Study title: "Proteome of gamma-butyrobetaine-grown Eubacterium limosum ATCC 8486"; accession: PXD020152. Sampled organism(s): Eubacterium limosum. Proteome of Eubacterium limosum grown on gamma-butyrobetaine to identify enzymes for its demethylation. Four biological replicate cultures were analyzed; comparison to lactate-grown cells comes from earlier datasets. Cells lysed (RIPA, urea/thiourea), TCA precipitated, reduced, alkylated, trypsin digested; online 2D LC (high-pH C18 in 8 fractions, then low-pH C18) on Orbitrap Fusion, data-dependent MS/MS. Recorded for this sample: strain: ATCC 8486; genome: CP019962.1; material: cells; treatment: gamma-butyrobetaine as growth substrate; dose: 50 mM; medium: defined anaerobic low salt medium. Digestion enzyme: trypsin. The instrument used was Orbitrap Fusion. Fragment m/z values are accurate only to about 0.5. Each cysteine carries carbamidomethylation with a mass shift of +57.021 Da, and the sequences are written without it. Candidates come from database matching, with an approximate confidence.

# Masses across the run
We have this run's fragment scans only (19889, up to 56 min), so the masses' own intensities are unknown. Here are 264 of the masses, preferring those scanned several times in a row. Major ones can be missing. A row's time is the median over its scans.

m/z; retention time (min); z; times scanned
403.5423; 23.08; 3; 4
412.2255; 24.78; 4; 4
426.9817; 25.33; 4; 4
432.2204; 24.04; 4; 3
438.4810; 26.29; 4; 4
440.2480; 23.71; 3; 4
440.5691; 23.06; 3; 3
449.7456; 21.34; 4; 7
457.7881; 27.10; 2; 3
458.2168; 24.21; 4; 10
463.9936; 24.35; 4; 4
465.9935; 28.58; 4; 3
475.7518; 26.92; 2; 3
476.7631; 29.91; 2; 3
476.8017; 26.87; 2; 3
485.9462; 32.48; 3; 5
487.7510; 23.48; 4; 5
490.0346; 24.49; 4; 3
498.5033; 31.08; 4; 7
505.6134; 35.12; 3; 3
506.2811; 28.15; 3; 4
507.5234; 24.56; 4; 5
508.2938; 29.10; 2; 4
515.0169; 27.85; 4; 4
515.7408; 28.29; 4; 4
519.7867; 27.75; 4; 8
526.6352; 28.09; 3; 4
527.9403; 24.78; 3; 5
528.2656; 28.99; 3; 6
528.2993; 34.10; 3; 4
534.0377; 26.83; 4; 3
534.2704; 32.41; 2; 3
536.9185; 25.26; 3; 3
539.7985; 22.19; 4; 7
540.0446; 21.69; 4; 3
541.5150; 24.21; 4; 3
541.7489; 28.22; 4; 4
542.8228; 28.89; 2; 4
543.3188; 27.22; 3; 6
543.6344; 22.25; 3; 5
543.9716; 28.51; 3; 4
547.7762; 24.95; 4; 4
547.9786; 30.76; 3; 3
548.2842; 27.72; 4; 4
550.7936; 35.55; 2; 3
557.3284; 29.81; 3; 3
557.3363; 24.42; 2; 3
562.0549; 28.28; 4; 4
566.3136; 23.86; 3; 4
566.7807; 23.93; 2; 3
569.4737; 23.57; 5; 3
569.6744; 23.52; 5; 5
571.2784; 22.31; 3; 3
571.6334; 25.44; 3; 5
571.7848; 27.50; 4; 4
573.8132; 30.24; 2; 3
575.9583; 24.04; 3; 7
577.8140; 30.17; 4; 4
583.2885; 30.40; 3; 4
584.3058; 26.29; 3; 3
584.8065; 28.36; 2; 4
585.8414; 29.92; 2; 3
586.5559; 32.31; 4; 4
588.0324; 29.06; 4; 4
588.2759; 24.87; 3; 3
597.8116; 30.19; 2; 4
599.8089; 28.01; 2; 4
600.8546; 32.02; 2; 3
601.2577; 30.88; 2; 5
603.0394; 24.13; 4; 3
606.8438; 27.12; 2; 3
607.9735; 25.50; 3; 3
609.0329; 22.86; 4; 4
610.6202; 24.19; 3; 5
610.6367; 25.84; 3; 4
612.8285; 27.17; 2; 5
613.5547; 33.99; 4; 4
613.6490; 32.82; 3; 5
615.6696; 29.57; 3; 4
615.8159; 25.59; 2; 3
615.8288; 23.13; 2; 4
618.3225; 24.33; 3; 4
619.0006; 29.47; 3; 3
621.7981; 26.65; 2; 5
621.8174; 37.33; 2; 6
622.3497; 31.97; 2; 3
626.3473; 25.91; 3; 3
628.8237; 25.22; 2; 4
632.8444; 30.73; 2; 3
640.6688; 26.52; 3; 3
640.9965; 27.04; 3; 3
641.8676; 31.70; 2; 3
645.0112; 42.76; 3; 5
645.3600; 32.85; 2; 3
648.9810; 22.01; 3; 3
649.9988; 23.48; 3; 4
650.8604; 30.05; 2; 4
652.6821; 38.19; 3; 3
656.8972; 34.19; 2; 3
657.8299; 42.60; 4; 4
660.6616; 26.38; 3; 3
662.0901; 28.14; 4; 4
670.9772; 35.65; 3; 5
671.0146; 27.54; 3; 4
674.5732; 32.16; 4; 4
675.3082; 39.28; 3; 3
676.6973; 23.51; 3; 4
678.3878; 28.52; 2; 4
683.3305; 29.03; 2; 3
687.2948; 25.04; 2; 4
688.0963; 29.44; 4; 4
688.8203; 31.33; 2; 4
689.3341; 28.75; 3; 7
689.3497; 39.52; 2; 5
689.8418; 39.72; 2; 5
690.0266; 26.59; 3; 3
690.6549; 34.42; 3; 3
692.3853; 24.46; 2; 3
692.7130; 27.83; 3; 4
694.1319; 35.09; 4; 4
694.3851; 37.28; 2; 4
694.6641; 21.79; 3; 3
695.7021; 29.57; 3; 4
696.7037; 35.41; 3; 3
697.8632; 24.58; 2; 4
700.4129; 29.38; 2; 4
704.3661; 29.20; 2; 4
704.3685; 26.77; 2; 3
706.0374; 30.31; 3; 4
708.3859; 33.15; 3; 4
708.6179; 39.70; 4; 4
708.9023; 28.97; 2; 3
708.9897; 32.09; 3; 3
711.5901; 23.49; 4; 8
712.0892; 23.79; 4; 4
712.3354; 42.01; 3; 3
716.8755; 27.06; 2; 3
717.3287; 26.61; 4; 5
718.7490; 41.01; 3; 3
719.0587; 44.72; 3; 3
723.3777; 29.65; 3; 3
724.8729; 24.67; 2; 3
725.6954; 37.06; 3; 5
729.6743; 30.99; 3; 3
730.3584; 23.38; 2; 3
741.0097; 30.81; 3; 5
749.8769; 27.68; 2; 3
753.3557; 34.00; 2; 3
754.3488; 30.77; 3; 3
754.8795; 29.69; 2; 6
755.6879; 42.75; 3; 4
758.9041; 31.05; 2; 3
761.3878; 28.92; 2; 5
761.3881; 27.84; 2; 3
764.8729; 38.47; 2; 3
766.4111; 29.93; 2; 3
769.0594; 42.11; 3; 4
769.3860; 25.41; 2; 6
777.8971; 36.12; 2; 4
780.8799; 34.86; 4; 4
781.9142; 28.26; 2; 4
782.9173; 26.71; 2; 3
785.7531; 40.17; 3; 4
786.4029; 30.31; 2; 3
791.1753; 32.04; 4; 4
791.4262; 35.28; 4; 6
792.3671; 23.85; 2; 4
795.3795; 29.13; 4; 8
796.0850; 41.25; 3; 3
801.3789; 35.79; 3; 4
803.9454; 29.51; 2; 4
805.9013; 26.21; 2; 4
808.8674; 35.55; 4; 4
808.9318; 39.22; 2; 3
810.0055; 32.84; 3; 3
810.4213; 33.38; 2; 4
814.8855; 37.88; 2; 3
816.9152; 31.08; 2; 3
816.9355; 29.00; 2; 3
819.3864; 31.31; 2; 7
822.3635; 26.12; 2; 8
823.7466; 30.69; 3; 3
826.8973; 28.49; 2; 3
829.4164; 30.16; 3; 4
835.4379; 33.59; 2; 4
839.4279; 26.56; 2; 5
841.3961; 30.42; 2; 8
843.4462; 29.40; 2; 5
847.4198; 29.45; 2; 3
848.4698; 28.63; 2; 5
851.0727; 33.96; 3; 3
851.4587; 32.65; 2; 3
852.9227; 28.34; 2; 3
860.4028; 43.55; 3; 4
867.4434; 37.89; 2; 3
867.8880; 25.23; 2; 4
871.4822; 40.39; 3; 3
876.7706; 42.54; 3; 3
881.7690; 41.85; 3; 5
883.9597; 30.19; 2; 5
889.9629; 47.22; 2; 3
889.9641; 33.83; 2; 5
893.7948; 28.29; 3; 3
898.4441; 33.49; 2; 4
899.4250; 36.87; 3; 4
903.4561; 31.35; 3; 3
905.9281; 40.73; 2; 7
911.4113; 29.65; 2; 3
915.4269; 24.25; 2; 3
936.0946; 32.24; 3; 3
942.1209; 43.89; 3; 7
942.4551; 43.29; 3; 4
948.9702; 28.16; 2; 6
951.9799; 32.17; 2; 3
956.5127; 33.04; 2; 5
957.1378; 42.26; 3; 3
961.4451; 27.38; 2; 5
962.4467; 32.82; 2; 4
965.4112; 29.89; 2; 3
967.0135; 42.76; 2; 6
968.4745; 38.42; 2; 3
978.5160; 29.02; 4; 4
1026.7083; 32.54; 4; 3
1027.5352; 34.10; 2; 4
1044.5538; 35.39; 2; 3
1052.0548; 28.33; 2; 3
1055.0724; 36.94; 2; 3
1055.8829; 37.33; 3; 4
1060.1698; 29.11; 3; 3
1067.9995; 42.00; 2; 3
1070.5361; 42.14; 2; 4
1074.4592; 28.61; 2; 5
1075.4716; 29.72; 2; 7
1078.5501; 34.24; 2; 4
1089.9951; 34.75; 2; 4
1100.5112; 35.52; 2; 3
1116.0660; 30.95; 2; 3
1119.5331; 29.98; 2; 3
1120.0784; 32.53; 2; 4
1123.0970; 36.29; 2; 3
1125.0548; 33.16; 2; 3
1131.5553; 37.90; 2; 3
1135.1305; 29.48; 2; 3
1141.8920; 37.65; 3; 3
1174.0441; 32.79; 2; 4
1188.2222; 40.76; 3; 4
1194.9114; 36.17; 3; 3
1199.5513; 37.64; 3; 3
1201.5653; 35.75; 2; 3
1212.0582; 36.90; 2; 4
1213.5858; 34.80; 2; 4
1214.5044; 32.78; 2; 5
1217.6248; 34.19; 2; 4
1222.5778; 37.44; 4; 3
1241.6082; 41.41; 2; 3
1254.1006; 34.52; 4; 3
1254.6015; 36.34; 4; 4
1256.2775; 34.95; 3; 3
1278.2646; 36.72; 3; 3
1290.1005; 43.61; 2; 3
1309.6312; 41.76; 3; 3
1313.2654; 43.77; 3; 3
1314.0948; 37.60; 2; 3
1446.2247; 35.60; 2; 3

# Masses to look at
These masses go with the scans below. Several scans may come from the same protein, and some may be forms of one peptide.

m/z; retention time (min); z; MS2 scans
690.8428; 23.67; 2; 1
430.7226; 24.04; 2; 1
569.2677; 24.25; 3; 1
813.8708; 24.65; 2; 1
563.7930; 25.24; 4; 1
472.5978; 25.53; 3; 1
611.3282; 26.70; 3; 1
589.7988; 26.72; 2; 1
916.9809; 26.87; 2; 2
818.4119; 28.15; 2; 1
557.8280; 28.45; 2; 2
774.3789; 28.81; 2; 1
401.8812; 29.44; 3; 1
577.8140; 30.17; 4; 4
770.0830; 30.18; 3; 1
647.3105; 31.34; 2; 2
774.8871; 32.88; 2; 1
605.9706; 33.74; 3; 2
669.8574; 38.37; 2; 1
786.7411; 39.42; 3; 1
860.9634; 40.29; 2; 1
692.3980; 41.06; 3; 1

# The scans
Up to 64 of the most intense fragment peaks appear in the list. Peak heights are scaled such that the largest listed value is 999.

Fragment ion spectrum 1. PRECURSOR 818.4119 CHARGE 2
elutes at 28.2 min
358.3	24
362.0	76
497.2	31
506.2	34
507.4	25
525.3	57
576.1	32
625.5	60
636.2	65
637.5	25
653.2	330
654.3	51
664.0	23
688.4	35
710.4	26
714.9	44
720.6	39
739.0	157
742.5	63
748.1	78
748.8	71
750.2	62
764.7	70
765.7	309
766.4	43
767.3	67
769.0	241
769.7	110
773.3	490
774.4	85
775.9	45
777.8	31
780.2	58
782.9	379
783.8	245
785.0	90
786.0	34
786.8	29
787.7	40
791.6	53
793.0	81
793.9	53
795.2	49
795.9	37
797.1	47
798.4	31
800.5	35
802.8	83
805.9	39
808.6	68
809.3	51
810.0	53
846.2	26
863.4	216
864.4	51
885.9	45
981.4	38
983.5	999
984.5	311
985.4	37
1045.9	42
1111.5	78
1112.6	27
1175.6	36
Best match: VFDYQPLPTNQASR (0.99)
Assignments:
| m/z | ion |
|---|---|
| 983.5 | y9 |
| 773.3 | y7 |
| 653.2 | b5 |
| 984.5 | y9 isotope |
| 769.0 | y13^2+ |
| 863.4 | b7 |
| 774.4 | y7 isotope |
| 1111.5 | y10 |
| 362.0 | b3 |
| 636.2 | b5-NH3 |
| 525.3 | b4 |
| 864.4 | b7 isotope |
| 654.3 | b5 isotope |
| 1175.6 | b10 |
| 497.2 | a4 |
| 1112.6 | y10 isotope |

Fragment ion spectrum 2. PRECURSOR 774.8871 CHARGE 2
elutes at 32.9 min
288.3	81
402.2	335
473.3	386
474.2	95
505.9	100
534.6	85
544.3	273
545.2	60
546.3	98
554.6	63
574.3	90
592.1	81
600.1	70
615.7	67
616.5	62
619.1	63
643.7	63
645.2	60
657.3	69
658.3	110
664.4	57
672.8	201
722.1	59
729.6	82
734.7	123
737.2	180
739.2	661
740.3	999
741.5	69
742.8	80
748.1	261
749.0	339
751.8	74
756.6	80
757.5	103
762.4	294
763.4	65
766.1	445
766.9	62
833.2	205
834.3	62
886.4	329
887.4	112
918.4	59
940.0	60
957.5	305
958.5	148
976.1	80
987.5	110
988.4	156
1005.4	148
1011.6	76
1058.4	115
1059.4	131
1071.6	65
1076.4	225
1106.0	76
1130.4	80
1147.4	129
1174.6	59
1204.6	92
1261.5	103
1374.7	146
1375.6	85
Best match: ESDFLADNLAANIR (0.99)
Assignments:
| m/z | ion |
|---|---|
| 766.1 | precursor-H2O^2+ |
| 473.3 | y4 |
| 402.2 | y3 |
| 886.4 | y8 |
| 957.5 | y9 |
| 544.3 | y5 |
| 1076.4 | b10 |
| 988.4 | b9-NH3 |
| 1005.4 | b9 |
| 958.5 | y9 isotope |
| 1374.7 | b13 |
| 1059.4 | b10-NH3 |
| 1147.4 | b11 |
| 1058.4 | b10-H2O |
| 887.4 | y8 isotope |
| 987.5 | b9-H2O |
| 1261.5 | b12 |
| 474.2 | y4 isotope |
| 1375.6 | b13 isotope |
| 288.3 | y2 |
| 592.1 | b5 |
| 1130.4 | b11-NH3 |
| 657.3 | y6 |
| 645.2 | b6-H2O |
| 545.2 | y5 isotope |

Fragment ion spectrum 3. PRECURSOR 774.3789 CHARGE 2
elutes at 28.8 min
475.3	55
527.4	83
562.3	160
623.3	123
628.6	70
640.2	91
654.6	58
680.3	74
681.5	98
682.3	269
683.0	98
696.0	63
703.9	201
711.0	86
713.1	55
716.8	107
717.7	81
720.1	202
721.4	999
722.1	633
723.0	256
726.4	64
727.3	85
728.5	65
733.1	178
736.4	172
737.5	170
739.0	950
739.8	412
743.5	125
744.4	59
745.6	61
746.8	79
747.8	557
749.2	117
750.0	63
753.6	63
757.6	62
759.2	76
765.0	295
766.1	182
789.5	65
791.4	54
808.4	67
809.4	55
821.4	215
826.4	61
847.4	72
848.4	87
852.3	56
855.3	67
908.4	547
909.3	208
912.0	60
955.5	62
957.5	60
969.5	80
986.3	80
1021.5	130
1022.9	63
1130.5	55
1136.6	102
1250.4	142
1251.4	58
Best match: ALINDLSVCSGQDR (0.99)
Assignments:
| m/z | ion |
|---|---|
| 739.0 | y13^2+ |
| 722.1 | y6 |
| 908.4 | y8 |
| 682.3 | y12^2+ |
| 723.0 | y6 isotope |
| 821.4 | y7 |
| 909.3 | y8 isotope |
| 562.3 | y5 |
| 1021.5 | y9 |
| 623.3 | b6-NH3 |
| 1136.6 | y10 |
| 727.3 | b7 |
| 527.4 | b5 |
| 969.5 | b9-NH3 |
| 808.4 | b8-H2O |
| 826.4 | b8 |
| 1130.5 | b11 |
| 475.3 | y4 |

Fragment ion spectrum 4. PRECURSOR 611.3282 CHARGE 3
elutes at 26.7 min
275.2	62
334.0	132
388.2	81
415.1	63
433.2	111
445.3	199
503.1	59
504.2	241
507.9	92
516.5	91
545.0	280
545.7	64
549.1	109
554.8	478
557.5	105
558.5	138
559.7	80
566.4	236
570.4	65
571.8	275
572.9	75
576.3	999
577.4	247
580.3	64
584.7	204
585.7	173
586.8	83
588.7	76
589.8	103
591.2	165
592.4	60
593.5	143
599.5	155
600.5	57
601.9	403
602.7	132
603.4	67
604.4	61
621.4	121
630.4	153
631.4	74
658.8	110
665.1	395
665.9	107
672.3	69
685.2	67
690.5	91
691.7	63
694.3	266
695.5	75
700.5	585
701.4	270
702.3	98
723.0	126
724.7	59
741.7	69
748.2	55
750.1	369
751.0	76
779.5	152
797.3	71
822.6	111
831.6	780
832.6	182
Best match: GIYVASVQAGGGAANAGIQK (0.99)
Assignments:
| m/z | ion |
|---|---|
| 831.6 | y18^2+ |
| 700.5 | y16^2+ |
| 601.9 | b14^2+ |
| 665.1 | y15^2+ |
| 750.1 | y17^2+ |
| 571.8 | y13^2+ |
| 701.4 | y7 |
| 694.3 | b16^2+ |
| 504.2 | b5 |
| 566.4 | b13^2+ |
| 445.3 | y4 |
| 630.4 | y6 |
| 779.5 | b18^2+ |
| 723.0 | b17^2+ |
| 621.4 | y14^2+ |
| 433.2 | b4 |
| 658.8 | b15^2+ |
| 702.3 | y7 isotope |
| 507.9 | y12^2+ |
| 690.5 | b7 |
| 388.2 | y3 |
| 631.4 | y6 isotope |
| 672.3 | b7-H2O |
| 275.2 | y2 |

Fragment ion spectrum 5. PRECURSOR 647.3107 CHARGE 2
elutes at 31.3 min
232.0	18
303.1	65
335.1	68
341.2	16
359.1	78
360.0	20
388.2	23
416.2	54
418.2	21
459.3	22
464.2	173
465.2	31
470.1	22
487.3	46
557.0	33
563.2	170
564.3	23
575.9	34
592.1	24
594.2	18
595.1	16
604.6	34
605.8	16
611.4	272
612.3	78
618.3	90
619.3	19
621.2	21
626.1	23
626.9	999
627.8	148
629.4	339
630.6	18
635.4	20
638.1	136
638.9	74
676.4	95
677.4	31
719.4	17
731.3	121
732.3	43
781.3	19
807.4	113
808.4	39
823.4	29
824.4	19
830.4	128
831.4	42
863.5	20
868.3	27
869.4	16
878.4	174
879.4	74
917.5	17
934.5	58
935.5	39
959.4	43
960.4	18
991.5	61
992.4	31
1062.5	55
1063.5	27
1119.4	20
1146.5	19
Best match: ACAIAMLVECR (0.99)
Assignments:
| m/z | ion |
|---|---|
| 878.4 | y7 |
| 464.2 | y3 |
| 563.2 | y4 |
| 638.1 | precursor-H2O^2+ |
| 830.4 | b8 |
| 731.3 | b7 |
| 807.4 | y6 |
| 676.4 | y5 |
| 618.3 | b6 |
| 879.4 | y7 isotope |
| 335.1 | y2 |
| 303.1 | b3 |
| 991.5 | y8 |
| 1062.5 | y9 |
| 416.2 | b4 |
| 487.3 | b5 |
| 959.4 | b9 |
| 732.3 | b7 isotope |
| 831.4 | b8 isotope |
| 808.4 | y6 isotope |
| 465.2 | y3 isotope |
| 677.4 | y5 isotope |
| 992.4 | y8 isotope |
| 1063.5 | y9 isotope |
| 388.2 | a4 |
| 564.3 | y4 isotope |
| 459.3 | a5 |
| 1119.4 | b10 |
| 619.3 | b6 isotope |
| 960.4 | b9 isotope |
| 232.0 | b2 |

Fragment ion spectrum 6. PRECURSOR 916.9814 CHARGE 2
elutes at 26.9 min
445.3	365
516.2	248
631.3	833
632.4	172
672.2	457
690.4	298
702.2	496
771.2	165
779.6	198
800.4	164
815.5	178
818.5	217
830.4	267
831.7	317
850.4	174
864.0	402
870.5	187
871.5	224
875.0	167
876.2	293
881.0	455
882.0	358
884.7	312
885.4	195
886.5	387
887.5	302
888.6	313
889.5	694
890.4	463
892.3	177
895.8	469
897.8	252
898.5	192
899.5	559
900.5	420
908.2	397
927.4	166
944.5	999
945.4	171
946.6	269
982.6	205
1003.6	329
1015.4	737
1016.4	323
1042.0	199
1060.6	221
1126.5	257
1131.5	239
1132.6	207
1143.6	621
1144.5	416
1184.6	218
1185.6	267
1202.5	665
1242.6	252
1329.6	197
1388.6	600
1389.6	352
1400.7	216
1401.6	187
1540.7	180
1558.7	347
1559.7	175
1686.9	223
Best match: GIYVASVQAGGGAAN[Deamidated]AGIQK (0.98)
Assignments:
| m/z | ion |
|---|---|
| 944.5 | y11 |
| 631.3 | y6 |
| 1015.4 | y12 |
| 889.5 | b9 |
| 1202.5 | b14 |
| 1143.6 | y13 |
| 1388.6 | b16 |
| 702.2 | y7 |
| 890.4 | b9 isotope |
| 1144.5 | y13 isotope |
| 908.2 | precursor-H2O^2+ |
| 445.3 | y4 |
| 1389.6 | b16 isotope |
| 1558.7 | b18 |
| 1003.6 | b11 |
| 1016.4 | y12 isotope |
| 888.6 | y19^2+ |
| 887.5 | y10 |
| 690.4 | b7 |
| 1185.6 | b14-NH3 |
| 830.4 | y9 |
| 1126.5 | y13-NH3 |
| 1242.6 | y14 |
| 516.2 | y5 |
| 1131.5 | b13 |
| 871.5 | b9-H2O |
| 1686.9 | b19 |
| 1060.6 | b12 |
| 1184.6 | b14-H2O |
| 818.5 | b8 |
| 1400.7 | y16 |
| 1132.6 | b13 isotope |
| 1329.6 | y15 |
| 1401.6 | y16 isotope |
| 1540.7 | b18-H2O |
| 1559.7 | b18 isotope |
| 632.4 | y6 isotope |
| 945.4 | y11 isotope |
| 927.4 | y11-NH3 |
| 800.4 | b8-H2O |

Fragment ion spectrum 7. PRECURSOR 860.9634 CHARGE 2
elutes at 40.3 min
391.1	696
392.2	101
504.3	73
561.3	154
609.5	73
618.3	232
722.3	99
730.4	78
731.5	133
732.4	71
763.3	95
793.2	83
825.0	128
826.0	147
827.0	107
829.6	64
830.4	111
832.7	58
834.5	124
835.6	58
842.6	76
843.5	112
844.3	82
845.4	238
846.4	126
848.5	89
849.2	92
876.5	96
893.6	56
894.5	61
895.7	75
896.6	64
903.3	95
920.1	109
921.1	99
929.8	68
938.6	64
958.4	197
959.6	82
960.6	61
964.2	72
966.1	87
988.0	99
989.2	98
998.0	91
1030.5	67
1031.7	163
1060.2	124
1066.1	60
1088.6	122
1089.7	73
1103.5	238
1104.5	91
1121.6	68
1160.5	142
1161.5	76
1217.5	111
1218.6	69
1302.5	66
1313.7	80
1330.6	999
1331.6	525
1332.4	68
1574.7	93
Best match: DIIEEYINIGGIPFK (0.99)
Assignments:
| m/z | ion |
|---|---|
| 1330.6 | b12 |
| 391.1 | y3 |
| 1331.6 | b12 isotope |
| 845.4 | y8 |
| 1103.5 | b9 |
| 618.3 | y6 |
| 958.4 | y9 |
| 561.3 | y5 |
| 1160.5 | b10 |
| 731.5 | y7 |
| 846.4 | y8 isotope |
| 1217.5 | b11 |
| 392.2 | y3 isotope |
| 876.5 | b7 |
| 763.3 | b6 |
| 1574.7 | b14 |
| 959.6 | y9 isotope |
| 1313.7 | b12-NH3 |
| 1161.5 | b10 isotope |
| 504.3 | y4 |
| 732.4 | y7 isotope |
| 1218.6 | b11 isotope |
| 1121.6 | y10 |
| 1302.5 | a12 |

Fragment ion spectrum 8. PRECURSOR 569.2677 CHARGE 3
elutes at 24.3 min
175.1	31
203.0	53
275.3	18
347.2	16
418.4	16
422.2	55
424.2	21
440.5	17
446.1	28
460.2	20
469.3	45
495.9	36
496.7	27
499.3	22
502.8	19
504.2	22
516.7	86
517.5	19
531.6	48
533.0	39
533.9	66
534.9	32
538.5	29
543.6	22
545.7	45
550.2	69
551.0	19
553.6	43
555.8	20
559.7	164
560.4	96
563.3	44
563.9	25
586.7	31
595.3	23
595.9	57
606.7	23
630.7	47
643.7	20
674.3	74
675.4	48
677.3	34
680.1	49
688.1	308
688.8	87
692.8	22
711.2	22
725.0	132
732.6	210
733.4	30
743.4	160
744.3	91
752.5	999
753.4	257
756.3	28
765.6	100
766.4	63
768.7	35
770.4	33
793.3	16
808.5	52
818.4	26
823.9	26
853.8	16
Best match: AMENAQHSYDVIAEK (0.99)
Assignments:
| m/z | ion |
|---|---|
| 752.5 | y13^2+ |
| 688.1 | y12^2+ |
| 743.4 | y13-H2O^2+ |
| 516.7 | b9^2+ |
| 674.3 | y6 |
| 203.0 | b2 |
| 175.1 | a2 |
| 446.1 | b4 |
| 595.3 | y10^2+ |

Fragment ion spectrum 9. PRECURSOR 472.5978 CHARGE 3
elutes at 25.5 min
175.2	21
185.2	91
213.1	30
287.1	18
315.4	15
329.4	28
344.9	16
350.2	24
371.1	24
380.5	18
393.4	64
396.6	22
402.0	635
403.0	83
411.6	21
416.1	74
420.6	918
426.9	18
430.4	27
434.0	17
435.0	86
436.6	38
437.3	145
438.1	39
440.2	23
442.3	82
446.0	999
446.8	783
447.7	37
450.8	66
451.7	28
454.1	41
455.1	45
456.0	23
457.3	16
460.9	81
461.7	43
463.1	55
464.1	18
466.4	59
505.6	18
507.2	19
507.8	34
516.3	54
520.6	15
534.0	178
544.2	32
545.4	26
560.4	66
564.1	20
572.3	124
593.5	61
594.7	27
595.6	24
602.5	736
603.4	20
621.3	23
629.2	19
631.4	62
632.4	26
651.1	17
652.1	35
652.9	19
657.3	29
Best match: LVHGHIQDLIDR (0.99)
Assignments:
| m/z | ion |
|---|---|
| 602.5 | y10^2+ |
| 402.0 | y10^3+ |
| 534.0 | y9^2+ |
| 185.2 | a2 |
| 435.0 | y11^3+ |
| 631.4 | y5 |
| 544.2 | b5 |
| 213.1 | b2 |
| 657.3 | b6 |
| 632.4 | y5 isotope |
| 350.2 | b3 |
| 175.2 | y1 |

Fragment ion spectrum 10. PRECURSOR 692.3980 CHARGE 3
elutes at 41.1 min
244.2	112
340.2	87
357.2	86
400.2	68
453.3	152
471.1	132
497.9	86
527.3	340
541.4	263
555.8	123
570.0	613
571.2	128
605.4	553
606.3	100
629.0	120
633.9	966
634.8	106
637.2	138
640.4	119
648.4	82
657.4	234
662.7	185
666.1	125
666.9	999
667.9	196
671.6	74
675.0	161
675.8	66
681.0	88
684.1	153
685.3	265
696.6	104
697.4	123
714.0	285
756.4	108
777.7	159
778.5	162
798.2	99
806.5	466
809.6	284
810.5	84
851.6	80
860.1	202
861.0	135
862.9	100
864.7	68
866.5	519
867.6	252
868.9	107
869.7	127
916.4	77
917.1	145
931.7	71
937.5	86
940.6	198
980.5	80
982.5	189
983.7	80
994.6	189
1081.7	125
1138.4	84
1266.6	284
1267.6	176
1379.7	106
Best match: AAADAAVDAIIVGAGLPLELPK (0.99)
Assignments:
| m/z | ion |
|---|---|
| 633.9 | b15^2+ |
| 570.0 | b13^2+ |
| 605.4 | b14^2+ |
| 866.5 | y8 |
| 1266.6 | b15 |
| 809.6 | y7 |
| 685.3 | b8 |
| 541.4 | b12^2+ |
| 867.6 | y8 isotope |
| 860.1 | b19^2+ |
| 982.5 | b11 |
| 994.6 | y10 |
| 1267.6 | b15 isotope |
| 453.3 | b6-H2O |
| 471.1 | b6 |
| 1081.7 | b12 |
| 244.2 | y2 |
| 756.4 | b9 |
| 1379.7 | b16 |
| 340.2 | y3-NH3 |
| 937.5 | y9 |
| 357.2 | y3 |
| 497.9 | y10^2+ |
| 810.5 | y7 isotope |
| 916.4 | b20^2+ |
| 931.7 | y19^2+ |
| 400.2 | b5 |

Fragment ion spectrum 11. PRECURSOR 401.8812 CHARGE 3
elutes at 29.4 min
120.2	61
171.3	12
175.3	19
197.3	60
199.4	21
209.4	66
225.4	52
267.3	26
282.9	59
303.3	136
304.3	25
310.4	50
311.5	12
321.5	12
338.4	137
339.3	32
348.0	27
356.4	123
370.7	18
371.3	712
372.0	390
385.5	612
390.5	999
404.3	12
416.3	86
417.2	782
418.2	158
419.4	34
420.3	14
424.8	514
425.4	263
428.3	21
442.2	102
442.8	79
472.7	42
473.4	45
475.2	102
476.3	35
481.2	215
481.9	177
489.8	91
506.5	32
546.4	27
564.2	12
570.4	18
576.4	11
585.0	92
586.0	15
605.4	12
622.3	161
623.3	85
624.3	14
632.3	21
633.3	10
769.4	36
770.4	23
Best match: ELLHFFNQR (0.99)
Assignments:
| m/z | ion |
|---|---|
| 417.2 | y3 |
| 385.5 | b6-H2O^2+ |
| 424.8 | y6^2+ |
| 481.2 | y7^2+ |
| 418.2 | y3 isotope |
| 338.4 | b3-H2O |
| 303.3 | y2 |
| 356.4 | y5^2+ or b3 |
| 209.4 | y3^2+ |
| 120.2 | imm(F) |
| 282.9 | y4^2+ |
| 225.4 | b2-H2O |

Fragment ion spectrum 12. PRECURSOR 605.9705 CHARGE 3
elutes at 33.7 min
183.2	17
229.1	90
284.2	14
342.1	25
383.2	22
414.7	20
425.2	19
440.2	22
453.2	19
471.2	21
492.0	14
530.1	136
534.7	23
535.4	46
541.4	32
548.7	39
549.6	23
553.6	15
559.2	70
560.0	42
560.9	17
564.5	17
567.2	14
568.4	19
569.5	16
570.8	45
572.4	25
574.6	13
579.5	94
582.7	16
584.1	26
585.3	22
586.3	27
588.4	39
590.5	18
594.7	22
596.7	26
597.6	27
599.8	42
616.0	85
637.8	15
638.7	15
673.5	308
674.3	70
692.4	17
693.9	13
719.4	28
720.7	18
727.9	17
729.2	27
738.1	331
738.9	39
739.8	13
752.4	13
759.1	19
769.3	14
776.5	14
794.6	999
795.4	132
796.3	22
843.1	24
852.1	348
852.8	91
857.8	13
Best match: IDLEDICEFHAVLNK (0.99)
Assignments:
| m/z | ion |
|---|---|
| 794.6 | y13^2+ |
| 852.1 | y14^2+ |
| 738.1 | y12^2+ |
| 673.5 | y11^2+ |
| 530.1 | y13^3+ |
| 229.1 | b2 |
| 616.0 | y10^2+ |
| 586.3 | b5 |
| 342.1 | b3 |
| 471.2 | b4 |
| 414.7 | y7^2+ |

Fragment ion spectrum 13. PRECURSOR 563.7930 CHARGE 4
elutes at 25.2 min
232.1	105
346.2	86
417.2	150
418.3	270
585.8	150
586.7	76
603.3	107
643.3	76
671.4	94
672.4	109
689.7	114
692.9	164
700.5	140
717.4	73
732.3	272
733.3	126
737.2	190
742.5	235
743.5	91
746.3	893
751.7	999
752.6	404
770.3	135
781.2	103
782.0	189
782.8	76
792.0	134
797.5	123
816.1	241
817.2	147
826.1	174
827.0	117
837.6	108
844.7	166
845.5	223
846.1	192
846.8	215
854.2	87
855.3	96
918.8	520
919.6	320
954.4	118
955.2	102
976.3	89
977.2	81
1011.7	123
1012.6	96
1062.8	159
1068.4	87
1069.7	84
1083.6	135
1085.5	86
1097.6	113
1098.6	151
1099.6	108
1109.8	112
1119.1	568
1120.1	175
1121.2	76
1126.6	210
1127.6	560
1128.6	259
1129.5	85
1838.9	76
Best match: no peptide assigned

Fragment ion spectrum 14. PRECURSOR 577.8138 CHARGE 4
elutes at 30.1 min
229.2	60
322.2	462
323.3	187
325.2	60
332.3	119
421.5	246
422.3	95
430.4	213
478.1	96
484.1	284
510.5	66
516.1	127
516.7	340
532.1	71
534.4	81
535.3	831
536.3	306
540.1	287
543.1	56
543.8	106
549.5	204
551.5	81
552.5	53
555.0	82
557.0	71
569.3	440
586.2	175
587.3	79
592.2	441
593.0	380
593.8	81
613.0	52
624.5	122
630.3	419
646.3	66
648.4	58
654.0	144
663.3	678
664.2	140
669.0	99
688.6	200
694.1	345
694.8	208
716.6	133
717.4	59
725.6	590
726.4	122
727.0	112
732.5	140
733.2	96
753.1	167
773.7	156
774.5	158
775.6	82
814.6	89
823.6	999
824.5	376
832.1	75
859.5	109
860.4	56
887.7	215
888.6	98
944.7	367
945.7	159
Best match: LDTSDVKPTEHILPVQNVFR (0.99)
Assignments:
| m/z | ion |
|---|---|
| 823.6 | b15^2+ |
| 535.3 | y4 |
| 663.3 | y5 |
| 725.6 | b13^2+ |
| 322.2 | y2 |
| 592.2 | b16^3+ |
| 630.3 | b17^3+ |
| 944.7 | b17^2+ |
| 694.1 | y18^3+ |
| 536.3 | y4 isotope |
| 484.1 | b13^3+ |
| 421.5 | y3 |
| 887.7 | b16^2+ |
| 430.4 | y7^2+ |
| 549.5 | b15^3+ |
| 664.2 | y5 isotope |
| 716.6 | b13-H2O^2+ |
| 332.3 | y5^2+ |
| 727.0 | y12^2+ |
| 859.5 | y7 |
| 669.0 | b12^2+ |
| 814.6 | b15-H2O^2+ |
| 532.1 | b5 |
| 646.3 | y5-NH3 |
| 229.2 | b2 |
| 860.4 | y7 isotope |

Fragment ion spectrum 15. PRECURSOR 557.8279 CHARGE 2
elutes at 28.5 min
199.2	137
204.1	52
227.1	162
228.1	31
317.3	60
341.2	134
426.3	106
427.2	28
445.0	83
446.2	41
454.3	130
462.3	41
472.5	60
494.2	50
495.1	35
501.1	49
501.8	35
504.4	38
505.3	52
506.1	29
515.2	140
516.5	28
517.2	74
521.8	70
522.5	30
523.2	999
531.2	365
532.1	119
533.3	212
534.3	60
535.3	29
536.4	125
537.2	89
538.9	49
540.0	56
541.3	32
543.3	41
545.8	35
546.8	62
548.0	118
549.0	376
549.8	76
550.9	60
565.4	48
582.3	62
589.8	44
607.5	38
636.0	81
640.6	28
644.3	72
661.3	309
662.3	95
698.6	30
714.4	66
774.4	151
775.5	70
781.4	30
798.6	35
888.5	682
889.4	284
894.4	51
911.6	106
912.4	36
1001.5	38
Best match: LLNIQSEIGK (0.99)
Assignments:
| m/z | ion |
|---|---|
| 888.5 | y8 |
| 549.0 | precursor-H2O^2+ |
| 661.3 | y6 |
| 889.4 | y8 isotope |
| 533.3 | y5 |
| 227.1 | b2 |
| 774.4 | y7 |
| 515.2 | y5-H2O |
| 199.2 | a2 |
| 341.2 | b3 |
| 454.3 | b4 |
| 911.6 | b8 |
| 426.3 | a4 |
| 662.3 | y6 isotope |
| 445.0 | y8^2+ |
| 644.3 | y6-NH3 |
| 775.5 | y7 isotope |
| 582.3 | b5 |
| 534.3 | y5 isotope |
| 317.3 | y3 |
| 204.1 | y2 |
| 894.4 | b8-NH3 |
| 565.4 | b5-NH3 |
| 446.2 | y4 |
| 1001.5 | y9 |
| 912.4 | b8 isotope |
| 798.6 | b7 |
| 781.4 | b7-NH3 |

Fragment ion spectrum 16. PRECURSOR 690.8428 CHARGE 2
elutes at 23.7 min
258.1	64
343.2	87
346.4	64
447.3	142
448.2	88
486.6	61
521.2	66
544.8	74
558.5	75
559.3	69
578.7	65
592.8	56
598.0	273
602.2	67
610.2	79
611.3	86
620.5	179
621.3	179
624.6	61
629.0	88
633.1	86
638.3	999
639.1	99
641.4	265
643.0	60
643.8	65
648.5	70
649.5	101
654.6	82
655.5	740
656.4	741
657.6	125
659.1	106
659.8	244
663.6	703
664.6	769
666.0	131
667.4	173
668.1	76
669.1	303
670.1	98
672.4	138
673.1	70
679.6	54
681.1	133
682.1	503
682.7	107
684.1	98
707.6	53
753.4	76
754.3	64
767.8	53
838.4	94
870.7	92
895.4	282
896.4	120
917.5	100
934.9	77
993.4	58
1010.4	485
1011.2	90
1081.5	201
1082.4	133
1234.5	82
Best match: VSLADGNNYTAQK (0.99)
Assignments:
| m/z | ion |
|---|---|
| 682.1 | precursor-H2O^2+ |
| 1010.4 | y9 |
| 895.4 | y8 |
| 598.0 | y11^2+ |
| 641.4 | y12^2+ |
| 1081.5 | y10 |
| 447.3 | y4 |
| 1082.4 | y10 isotope |
| 896.4 | y8 isotope |
| 917.5 | b9-NH3 |
| 838.4 | y7 |
| 1011.2 | y9 isotope |
| 343.2 | a4 |
| 1234.5 | b12 |
| 610.2 | y5 |
| 753.4 | b8-H2O |
| 258.1 | y2-NH3 |
| 346.4 | y3 |
| 993.4 | y9-NH3 |

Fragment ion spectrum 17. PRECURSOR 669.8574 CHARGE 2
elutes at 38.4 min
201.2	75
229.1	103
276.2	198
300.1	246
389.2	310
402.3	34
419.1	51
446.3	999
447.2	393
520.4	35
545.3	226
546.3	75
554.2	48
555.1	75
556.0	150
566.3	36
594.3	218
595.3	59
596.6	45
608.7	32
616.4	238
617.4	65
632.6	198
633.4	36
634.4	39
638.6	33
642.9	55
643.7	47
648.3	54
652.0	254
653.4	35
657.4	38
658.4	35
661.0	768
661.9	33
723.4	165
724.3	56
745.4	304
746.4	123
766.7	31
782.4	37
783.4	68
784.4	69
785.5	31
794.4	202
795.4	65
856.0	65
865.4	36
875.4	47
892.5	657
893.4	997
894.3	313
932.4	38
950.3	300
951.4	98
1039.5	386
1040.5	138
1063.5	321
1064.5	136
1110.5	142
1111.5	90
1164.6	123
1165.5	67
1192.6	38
Best match: DLAFFEAVGLTR (0.99)
Assignments:
| m/z | ion |
|---|---|
| 446.3 | y4 |
| 893.4 | b8 |
| 661.0 | precursor-H2O^2+ |
| 892.5 | y8 |
| 1039.5 | y9 |
| 1063.5 | b10 |
| 894.3 | b8 isotope |
| 389.2 | y3 |
| 745.4 | y7 |
| 950.3 | b9 |
| 300.1 | b3 |
| 616.4 | y6 |
| 545.3 | y5 |
| 594.3 | b5 |
| 794.4 | b7 |
| 276.2 | y2 |
| 723.4 | b6 |
| 556.0 | y10^2+ |
| 1110.5 | y10 |
| 1040.5 | y9 isotope |
| 1064.5 | b10 isotope |
| 1164.6 | b11 |
| 746.4 | y7 isotope |
| 229.1 | b2 |
| 951.4 | b9 isotope |
| 1111.5 | y10 isotope |
| 201.2 | a2 |
| 546.3 | y5 isotope |
| 1165.5 | b11 isotope |
| 617.4 | y6 isotope |
| 795.4 | b7 isotope |
| 595.3 | b5 isotope |
| 724.3 | b6 isotope |
| 419.1 | a4 |
| 932.4 | b9-H2O |
| 865.4 | a8 |
| 566.3 | a5 |
| 520.4 | y9^2+ |

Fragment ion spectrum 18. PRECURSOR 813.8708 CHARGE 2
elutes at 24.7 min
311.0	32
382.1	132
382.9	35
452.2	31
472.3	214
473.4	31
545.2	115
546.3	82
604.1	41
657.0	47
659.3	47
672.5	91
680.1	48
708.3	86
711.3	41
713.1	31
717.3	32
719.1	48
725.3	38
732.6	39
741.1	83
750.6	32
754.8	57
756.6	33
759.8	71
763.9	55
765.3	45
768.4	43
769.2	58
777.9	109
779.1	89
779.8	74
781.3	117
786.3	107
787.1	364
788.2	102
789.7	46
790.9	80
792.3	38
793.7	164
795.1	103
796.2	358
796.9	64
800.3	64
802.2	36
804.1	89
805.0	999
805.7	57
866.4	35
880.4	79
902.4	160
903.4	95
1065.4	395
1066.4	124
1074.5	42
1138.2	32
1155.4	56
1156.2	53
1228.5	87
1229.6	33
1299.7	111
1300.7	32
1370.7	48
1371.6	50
Best match: QQAAYYN[Deamidated]DAEPIDK (0.98)
Assignments:
| m/z | ion |
|---|---|
| 805.0 | precursor-H2O^2+ |
| 1065.4 | y9 |
| 787.1 | y7 |
| 472.3 | y4 |
| 902.4 | y8 |
| 382.1 | b4-NH3 |
| 1066.4 | y9 isotope |
| 545.2 | b5-NH3 |
| 1299.7 | y11 |
| 788.2 | y7 isotope |
| 903.4 | y8 isotope |
| 672.5 | y6 |
| 1228.5 | y10 |
| 708.3 | b6-NH3 |
| 769.2 | y7-H2O |
| 1155.4 | b10 |
| 1371.6 | y12 isotope |
| 1370.7 | y12 |
| 725.3 | b6 |
| 1229.6 | y10 isotope |
| 1300.7 | y11 isotope |
| 473.4 | y4 isotope |

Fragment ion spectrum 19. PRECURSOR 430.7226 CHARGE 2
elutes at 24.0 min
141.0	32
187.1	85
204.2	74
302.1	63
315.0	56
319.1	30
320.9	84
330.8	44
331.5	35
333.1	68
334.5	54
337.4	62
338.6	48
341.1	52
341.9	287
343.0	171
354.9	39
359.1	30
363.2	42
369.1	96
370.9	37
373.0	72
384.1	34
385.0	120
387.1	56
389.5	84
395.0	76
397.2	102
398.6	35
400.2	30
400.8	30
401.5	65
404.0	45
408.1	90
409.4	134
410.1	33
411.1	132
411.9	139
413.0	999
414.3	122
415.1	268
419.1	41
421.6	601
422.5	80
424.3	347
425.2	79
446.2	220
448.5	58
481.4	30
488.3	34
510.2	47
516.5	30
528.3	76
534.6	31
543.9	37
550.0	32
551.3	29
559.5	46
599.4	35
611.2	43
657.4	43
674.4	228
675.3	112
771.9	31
Best match: ADDLLEGK (0.99)
Assignments:
| m/z | ion |
|---|---|
| 421.6 | precursor-H2O^2+ |
| 415.1 | b4 |
| 674.4 | y6 |
| 446.2 | y4 |
| 675.3 | y6 isotope |
| 397.2 | b4-H2O |
| 187.1 | b2 |
| 528.3 | b5 |
| 204.2 | y2 |
| 333.1 | y3 |
| 302.1 | b3 |
| 510.2 | b5-H2O |
| 559.5 | y5 |

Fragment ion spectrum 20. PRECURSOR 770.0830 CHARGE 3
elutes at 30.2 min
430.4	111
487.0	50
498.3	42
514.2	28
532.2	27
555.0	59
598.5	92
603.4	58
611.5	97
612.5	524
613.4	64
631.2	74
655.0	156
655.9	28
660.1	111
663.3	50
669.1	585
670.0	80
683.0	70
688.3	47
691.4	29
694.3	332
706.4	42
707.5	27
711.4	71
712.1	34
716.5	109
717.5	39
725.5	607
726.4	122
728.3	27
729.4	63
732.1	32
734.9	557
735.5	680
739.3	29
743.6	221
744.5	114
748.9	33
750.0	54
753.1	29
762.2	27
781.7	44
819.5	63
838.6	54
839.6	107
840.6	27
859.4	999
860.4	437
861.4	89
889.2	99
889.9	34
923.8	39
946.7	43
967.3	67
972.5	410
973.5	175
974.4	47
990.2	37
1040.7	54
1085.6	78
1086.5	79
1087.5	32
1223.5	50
The same neutral mass as scan 14, at another charge and at about the same time. Recurring here: that scan's b5, b12^2+, b13^2+, y5, y7, y7^2+ and y18^3+.
Best match: LDTSDVKPTEHILPVQNVFR (0.99)
Assignments:
| m/z | ion |
|---|---|
| 859.4 | y7 |
| 725.5 | b13^2+ |
| 669.1 | b12^2+ |
| 612.5 | b11^2+ |
| 860.4 | y7 isotope |
| 972.5 | y8 |
| 694.3 | y18^3+ |
| 973.5 | y8 isotope |
| 660.1 | b12-H2O^2+ |
| 430.4 | y7^2+ |
| 716.5 | b13-H2O^2+ |
| 839.6 | y14^2+ |
| 889.2 | y15^2+ |
| 1086.5 | b10 |
| 1085.6 | y9 |
| 631.2 | b6 |
| 1040.7 | y18^2+ |
| 1223.5 | b11 |
| 663.3 | y5 |
| 946.7 | y16^2+ |
| 990.2 | y17^2+ |
| 1087.5 | b10 isotope |
| 514.2 | b5-H2O |
| 762.2 | y6 |
| 532.2 | b5 |

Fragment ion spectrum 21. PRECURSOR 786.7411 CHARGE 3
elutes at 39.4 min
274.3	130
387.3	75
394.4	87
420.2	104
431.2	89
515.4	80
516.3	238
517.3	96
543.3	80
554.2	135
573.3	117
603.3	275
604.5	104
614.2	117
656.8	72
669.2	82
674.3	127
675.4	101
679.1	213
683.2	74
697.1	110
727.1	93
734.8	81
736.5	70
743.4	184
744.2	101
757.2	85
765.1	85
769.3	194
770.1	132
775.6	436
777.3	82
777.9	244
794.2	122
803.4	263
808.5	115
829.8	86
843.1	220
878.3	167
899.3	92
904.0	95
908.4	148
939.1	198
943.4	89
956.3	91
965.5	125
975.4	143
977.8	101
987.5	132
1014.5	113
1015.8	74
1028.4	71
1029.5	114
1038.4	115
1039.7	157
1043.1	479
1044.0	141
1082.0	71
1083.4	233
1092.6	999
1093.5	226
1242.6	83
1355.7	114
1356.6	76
Best match: SNEVLAEN[Deamidated]GIDVISIEASELVR (0.90)
Assignments:
| m/z | ion |
|---|---|
| 1092.6 | b21^2+ |
| 1043.1 | b20^2+ |
| 603.3 | y5 |
| 803.4 | y7 |
| 516.3 | y4 |
| 843.1 | b16^2+ |
| 743.4 | b7 |
| 878.3 | b17^2+ |
| 908.4 | y17^2+ |
| 274.3 | y2 |
| 674.3 | y6 |
| 965.5 | y18^2+ |
| 614.2 | b6 |
| 808.5 | y15^2+ |
| 1355.7 | b13 |
| 1014.5 | y19^2+ |
| 744.2 | b7 isotope |
| 517.3 | y4 isotope |
| 1242.6 | b12 |
| 543.3 | b5 |
| 1356.6 | b13 isotope |
| 387.3 | y3 |
| 656.8 | y12-H2O^2+ |
| 1028.4 | b10 |

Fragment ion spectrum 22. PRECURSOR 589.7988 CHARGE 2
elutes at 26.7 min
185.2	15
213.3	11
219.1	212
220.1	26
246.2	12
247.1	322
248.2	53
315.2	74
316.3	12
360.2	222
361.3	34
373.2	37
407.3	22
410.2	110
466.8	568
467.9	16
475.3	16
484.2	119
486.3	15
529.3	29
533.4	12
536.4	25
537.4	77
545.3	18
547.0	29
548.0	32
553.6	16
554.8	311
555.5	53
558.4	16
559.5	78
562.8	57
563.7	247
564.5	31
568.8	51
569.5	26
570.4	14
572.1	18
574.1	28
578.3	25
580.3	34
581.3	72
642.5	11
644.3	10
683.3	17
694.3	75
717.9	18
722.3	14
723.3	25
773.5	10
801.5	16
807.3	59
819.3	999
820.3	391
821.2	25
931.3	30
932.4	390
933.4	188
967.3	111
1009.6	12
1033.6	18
Best match: FVLPNACETK (0.99)
Assignments:
| m/z | ion |
|---|---|
| 819.3 | y7 |
| 466.8 | y8^2+ |
| 820.3 | y7 isotope |
| 932.4 | y8 |
| 247.1 | b2 |
| 360.2 | b3 |
| 219.1 | a2 |
| 933.4 | y8 isotope |
| 410.2 | y7^2+ |
| 248.2 | y2 |
| 361.3 | b3 isotope |
| 931.3 | b8 |

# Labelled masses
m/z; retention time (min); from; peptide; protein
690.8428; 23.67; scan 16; VSLADGNNYTAQK; Peptidase S1 (A0AAC9QSH8)
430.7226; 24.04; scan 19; ADDLLEGK; Probable nitronate monooxygenase (A0AAC9W3Z6)
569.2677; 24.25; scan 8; AMENAQHSYDVIAEK; thyX
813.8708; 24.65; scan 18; QQAAYYN[Deamidated]DAEPIDK; Peptidase S1 (A0AAC9QSH8)
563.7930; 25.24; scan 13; unknown; -
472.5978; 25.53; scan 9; LVHGHIQDLIDR; 2-hydroxyglutaryl-CoA dehydratase (A0AAC9W400)
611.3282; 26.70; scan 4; GIYVASVQAGGGAANAGIQK; Peptidase S1 (A0AAC9QSH8)
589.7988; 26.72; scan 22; FVLPNACETK; thyX
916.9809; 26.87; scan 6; GIYVASVQAGGGAAN[Deamidated]AGIQK; Peptidase S1 (A0AAC9QSH8)
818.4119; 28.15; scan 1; VFDYQPLPTNQASR; 2-hydroxyglutaryl-CoA dehydratase (A0AAC9W400)
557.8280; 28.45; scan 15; LLNIQSEIGK; arcA
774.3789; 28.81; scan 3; ALINDLSVCSGQDR; Anaerobic ribonucleoside triphosphate reductase (A0AAC9QTS1)
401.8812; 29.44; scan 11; ELLHFFNQR; thyX
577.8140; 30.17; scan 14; LDTSDVKPTEHILPVQNVFR; gatC
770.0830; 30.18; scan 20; LDTSDVKPTEHILPVQNVFR; gatC
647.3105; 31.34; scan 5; ACAIAMLVECR; thyX
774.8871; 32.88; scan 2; ESDFLADNLAANIR; Probable nitronate monooxygenase (A0AAC9W3Z6)
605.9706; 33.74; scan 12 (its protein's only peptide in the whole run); IDLEDICEFHAVLNK; Uncharacterized protein (A0AAC9QY21) (rests on one peptide)
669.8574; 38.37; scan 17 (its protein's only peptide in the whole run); DLAFFEAVGLTR; Amidohydrolase family protein (A0ABT5UJ80) (rests on one peptide)
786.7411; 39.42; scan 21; SNEVLAEN[Deamidated]GIDVISIEASELVR; arcA
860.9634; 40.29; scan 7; DIIEEYINIGGIPFK; mnmE
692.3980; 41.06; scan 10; AAADAAVDAIIVGAGLPLELPK; Probable nitronate monooxygenase (A0AAC9W3Z6)

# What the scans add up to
- Scans 1 and 9: 2 peptides of 2-hydroxyglutaryl-CoA dehydratase (B2M23_17455, A0AAC9W400). These scans cover residues 656-669 and 727-738 of its 1409 residues.
- Scans 2, 10 and 19: 3 peptides of Probable nitronate monooxygenase (B2M23_15220, A0AAC9W3Z6). These scans cover residues 52-65, 101-122 and 174-181 of its 361 residues.
- Scans 4, 6, 16 and 18: 3 peptides of Peptidase S1 (B2M23_03955, A0AAC9QSH8). These scans cover residues 127-139 and 285-318 of its 370 residues.
- Scans 5, 8, 11 and 22: 4 peptides of Flavin-dependent thymidylate synthase (thyX, A0AAC9W3D8). These scans cover residues 123-137, 170-179, 188-196 and 207-217 of its 256 residues.
- Scans 15 and 21: 2 peptides of Arginine deiminase (arcA, A0AAC9W1L8). These scans cover residues 5-14 and 372-393 of its 411 residues.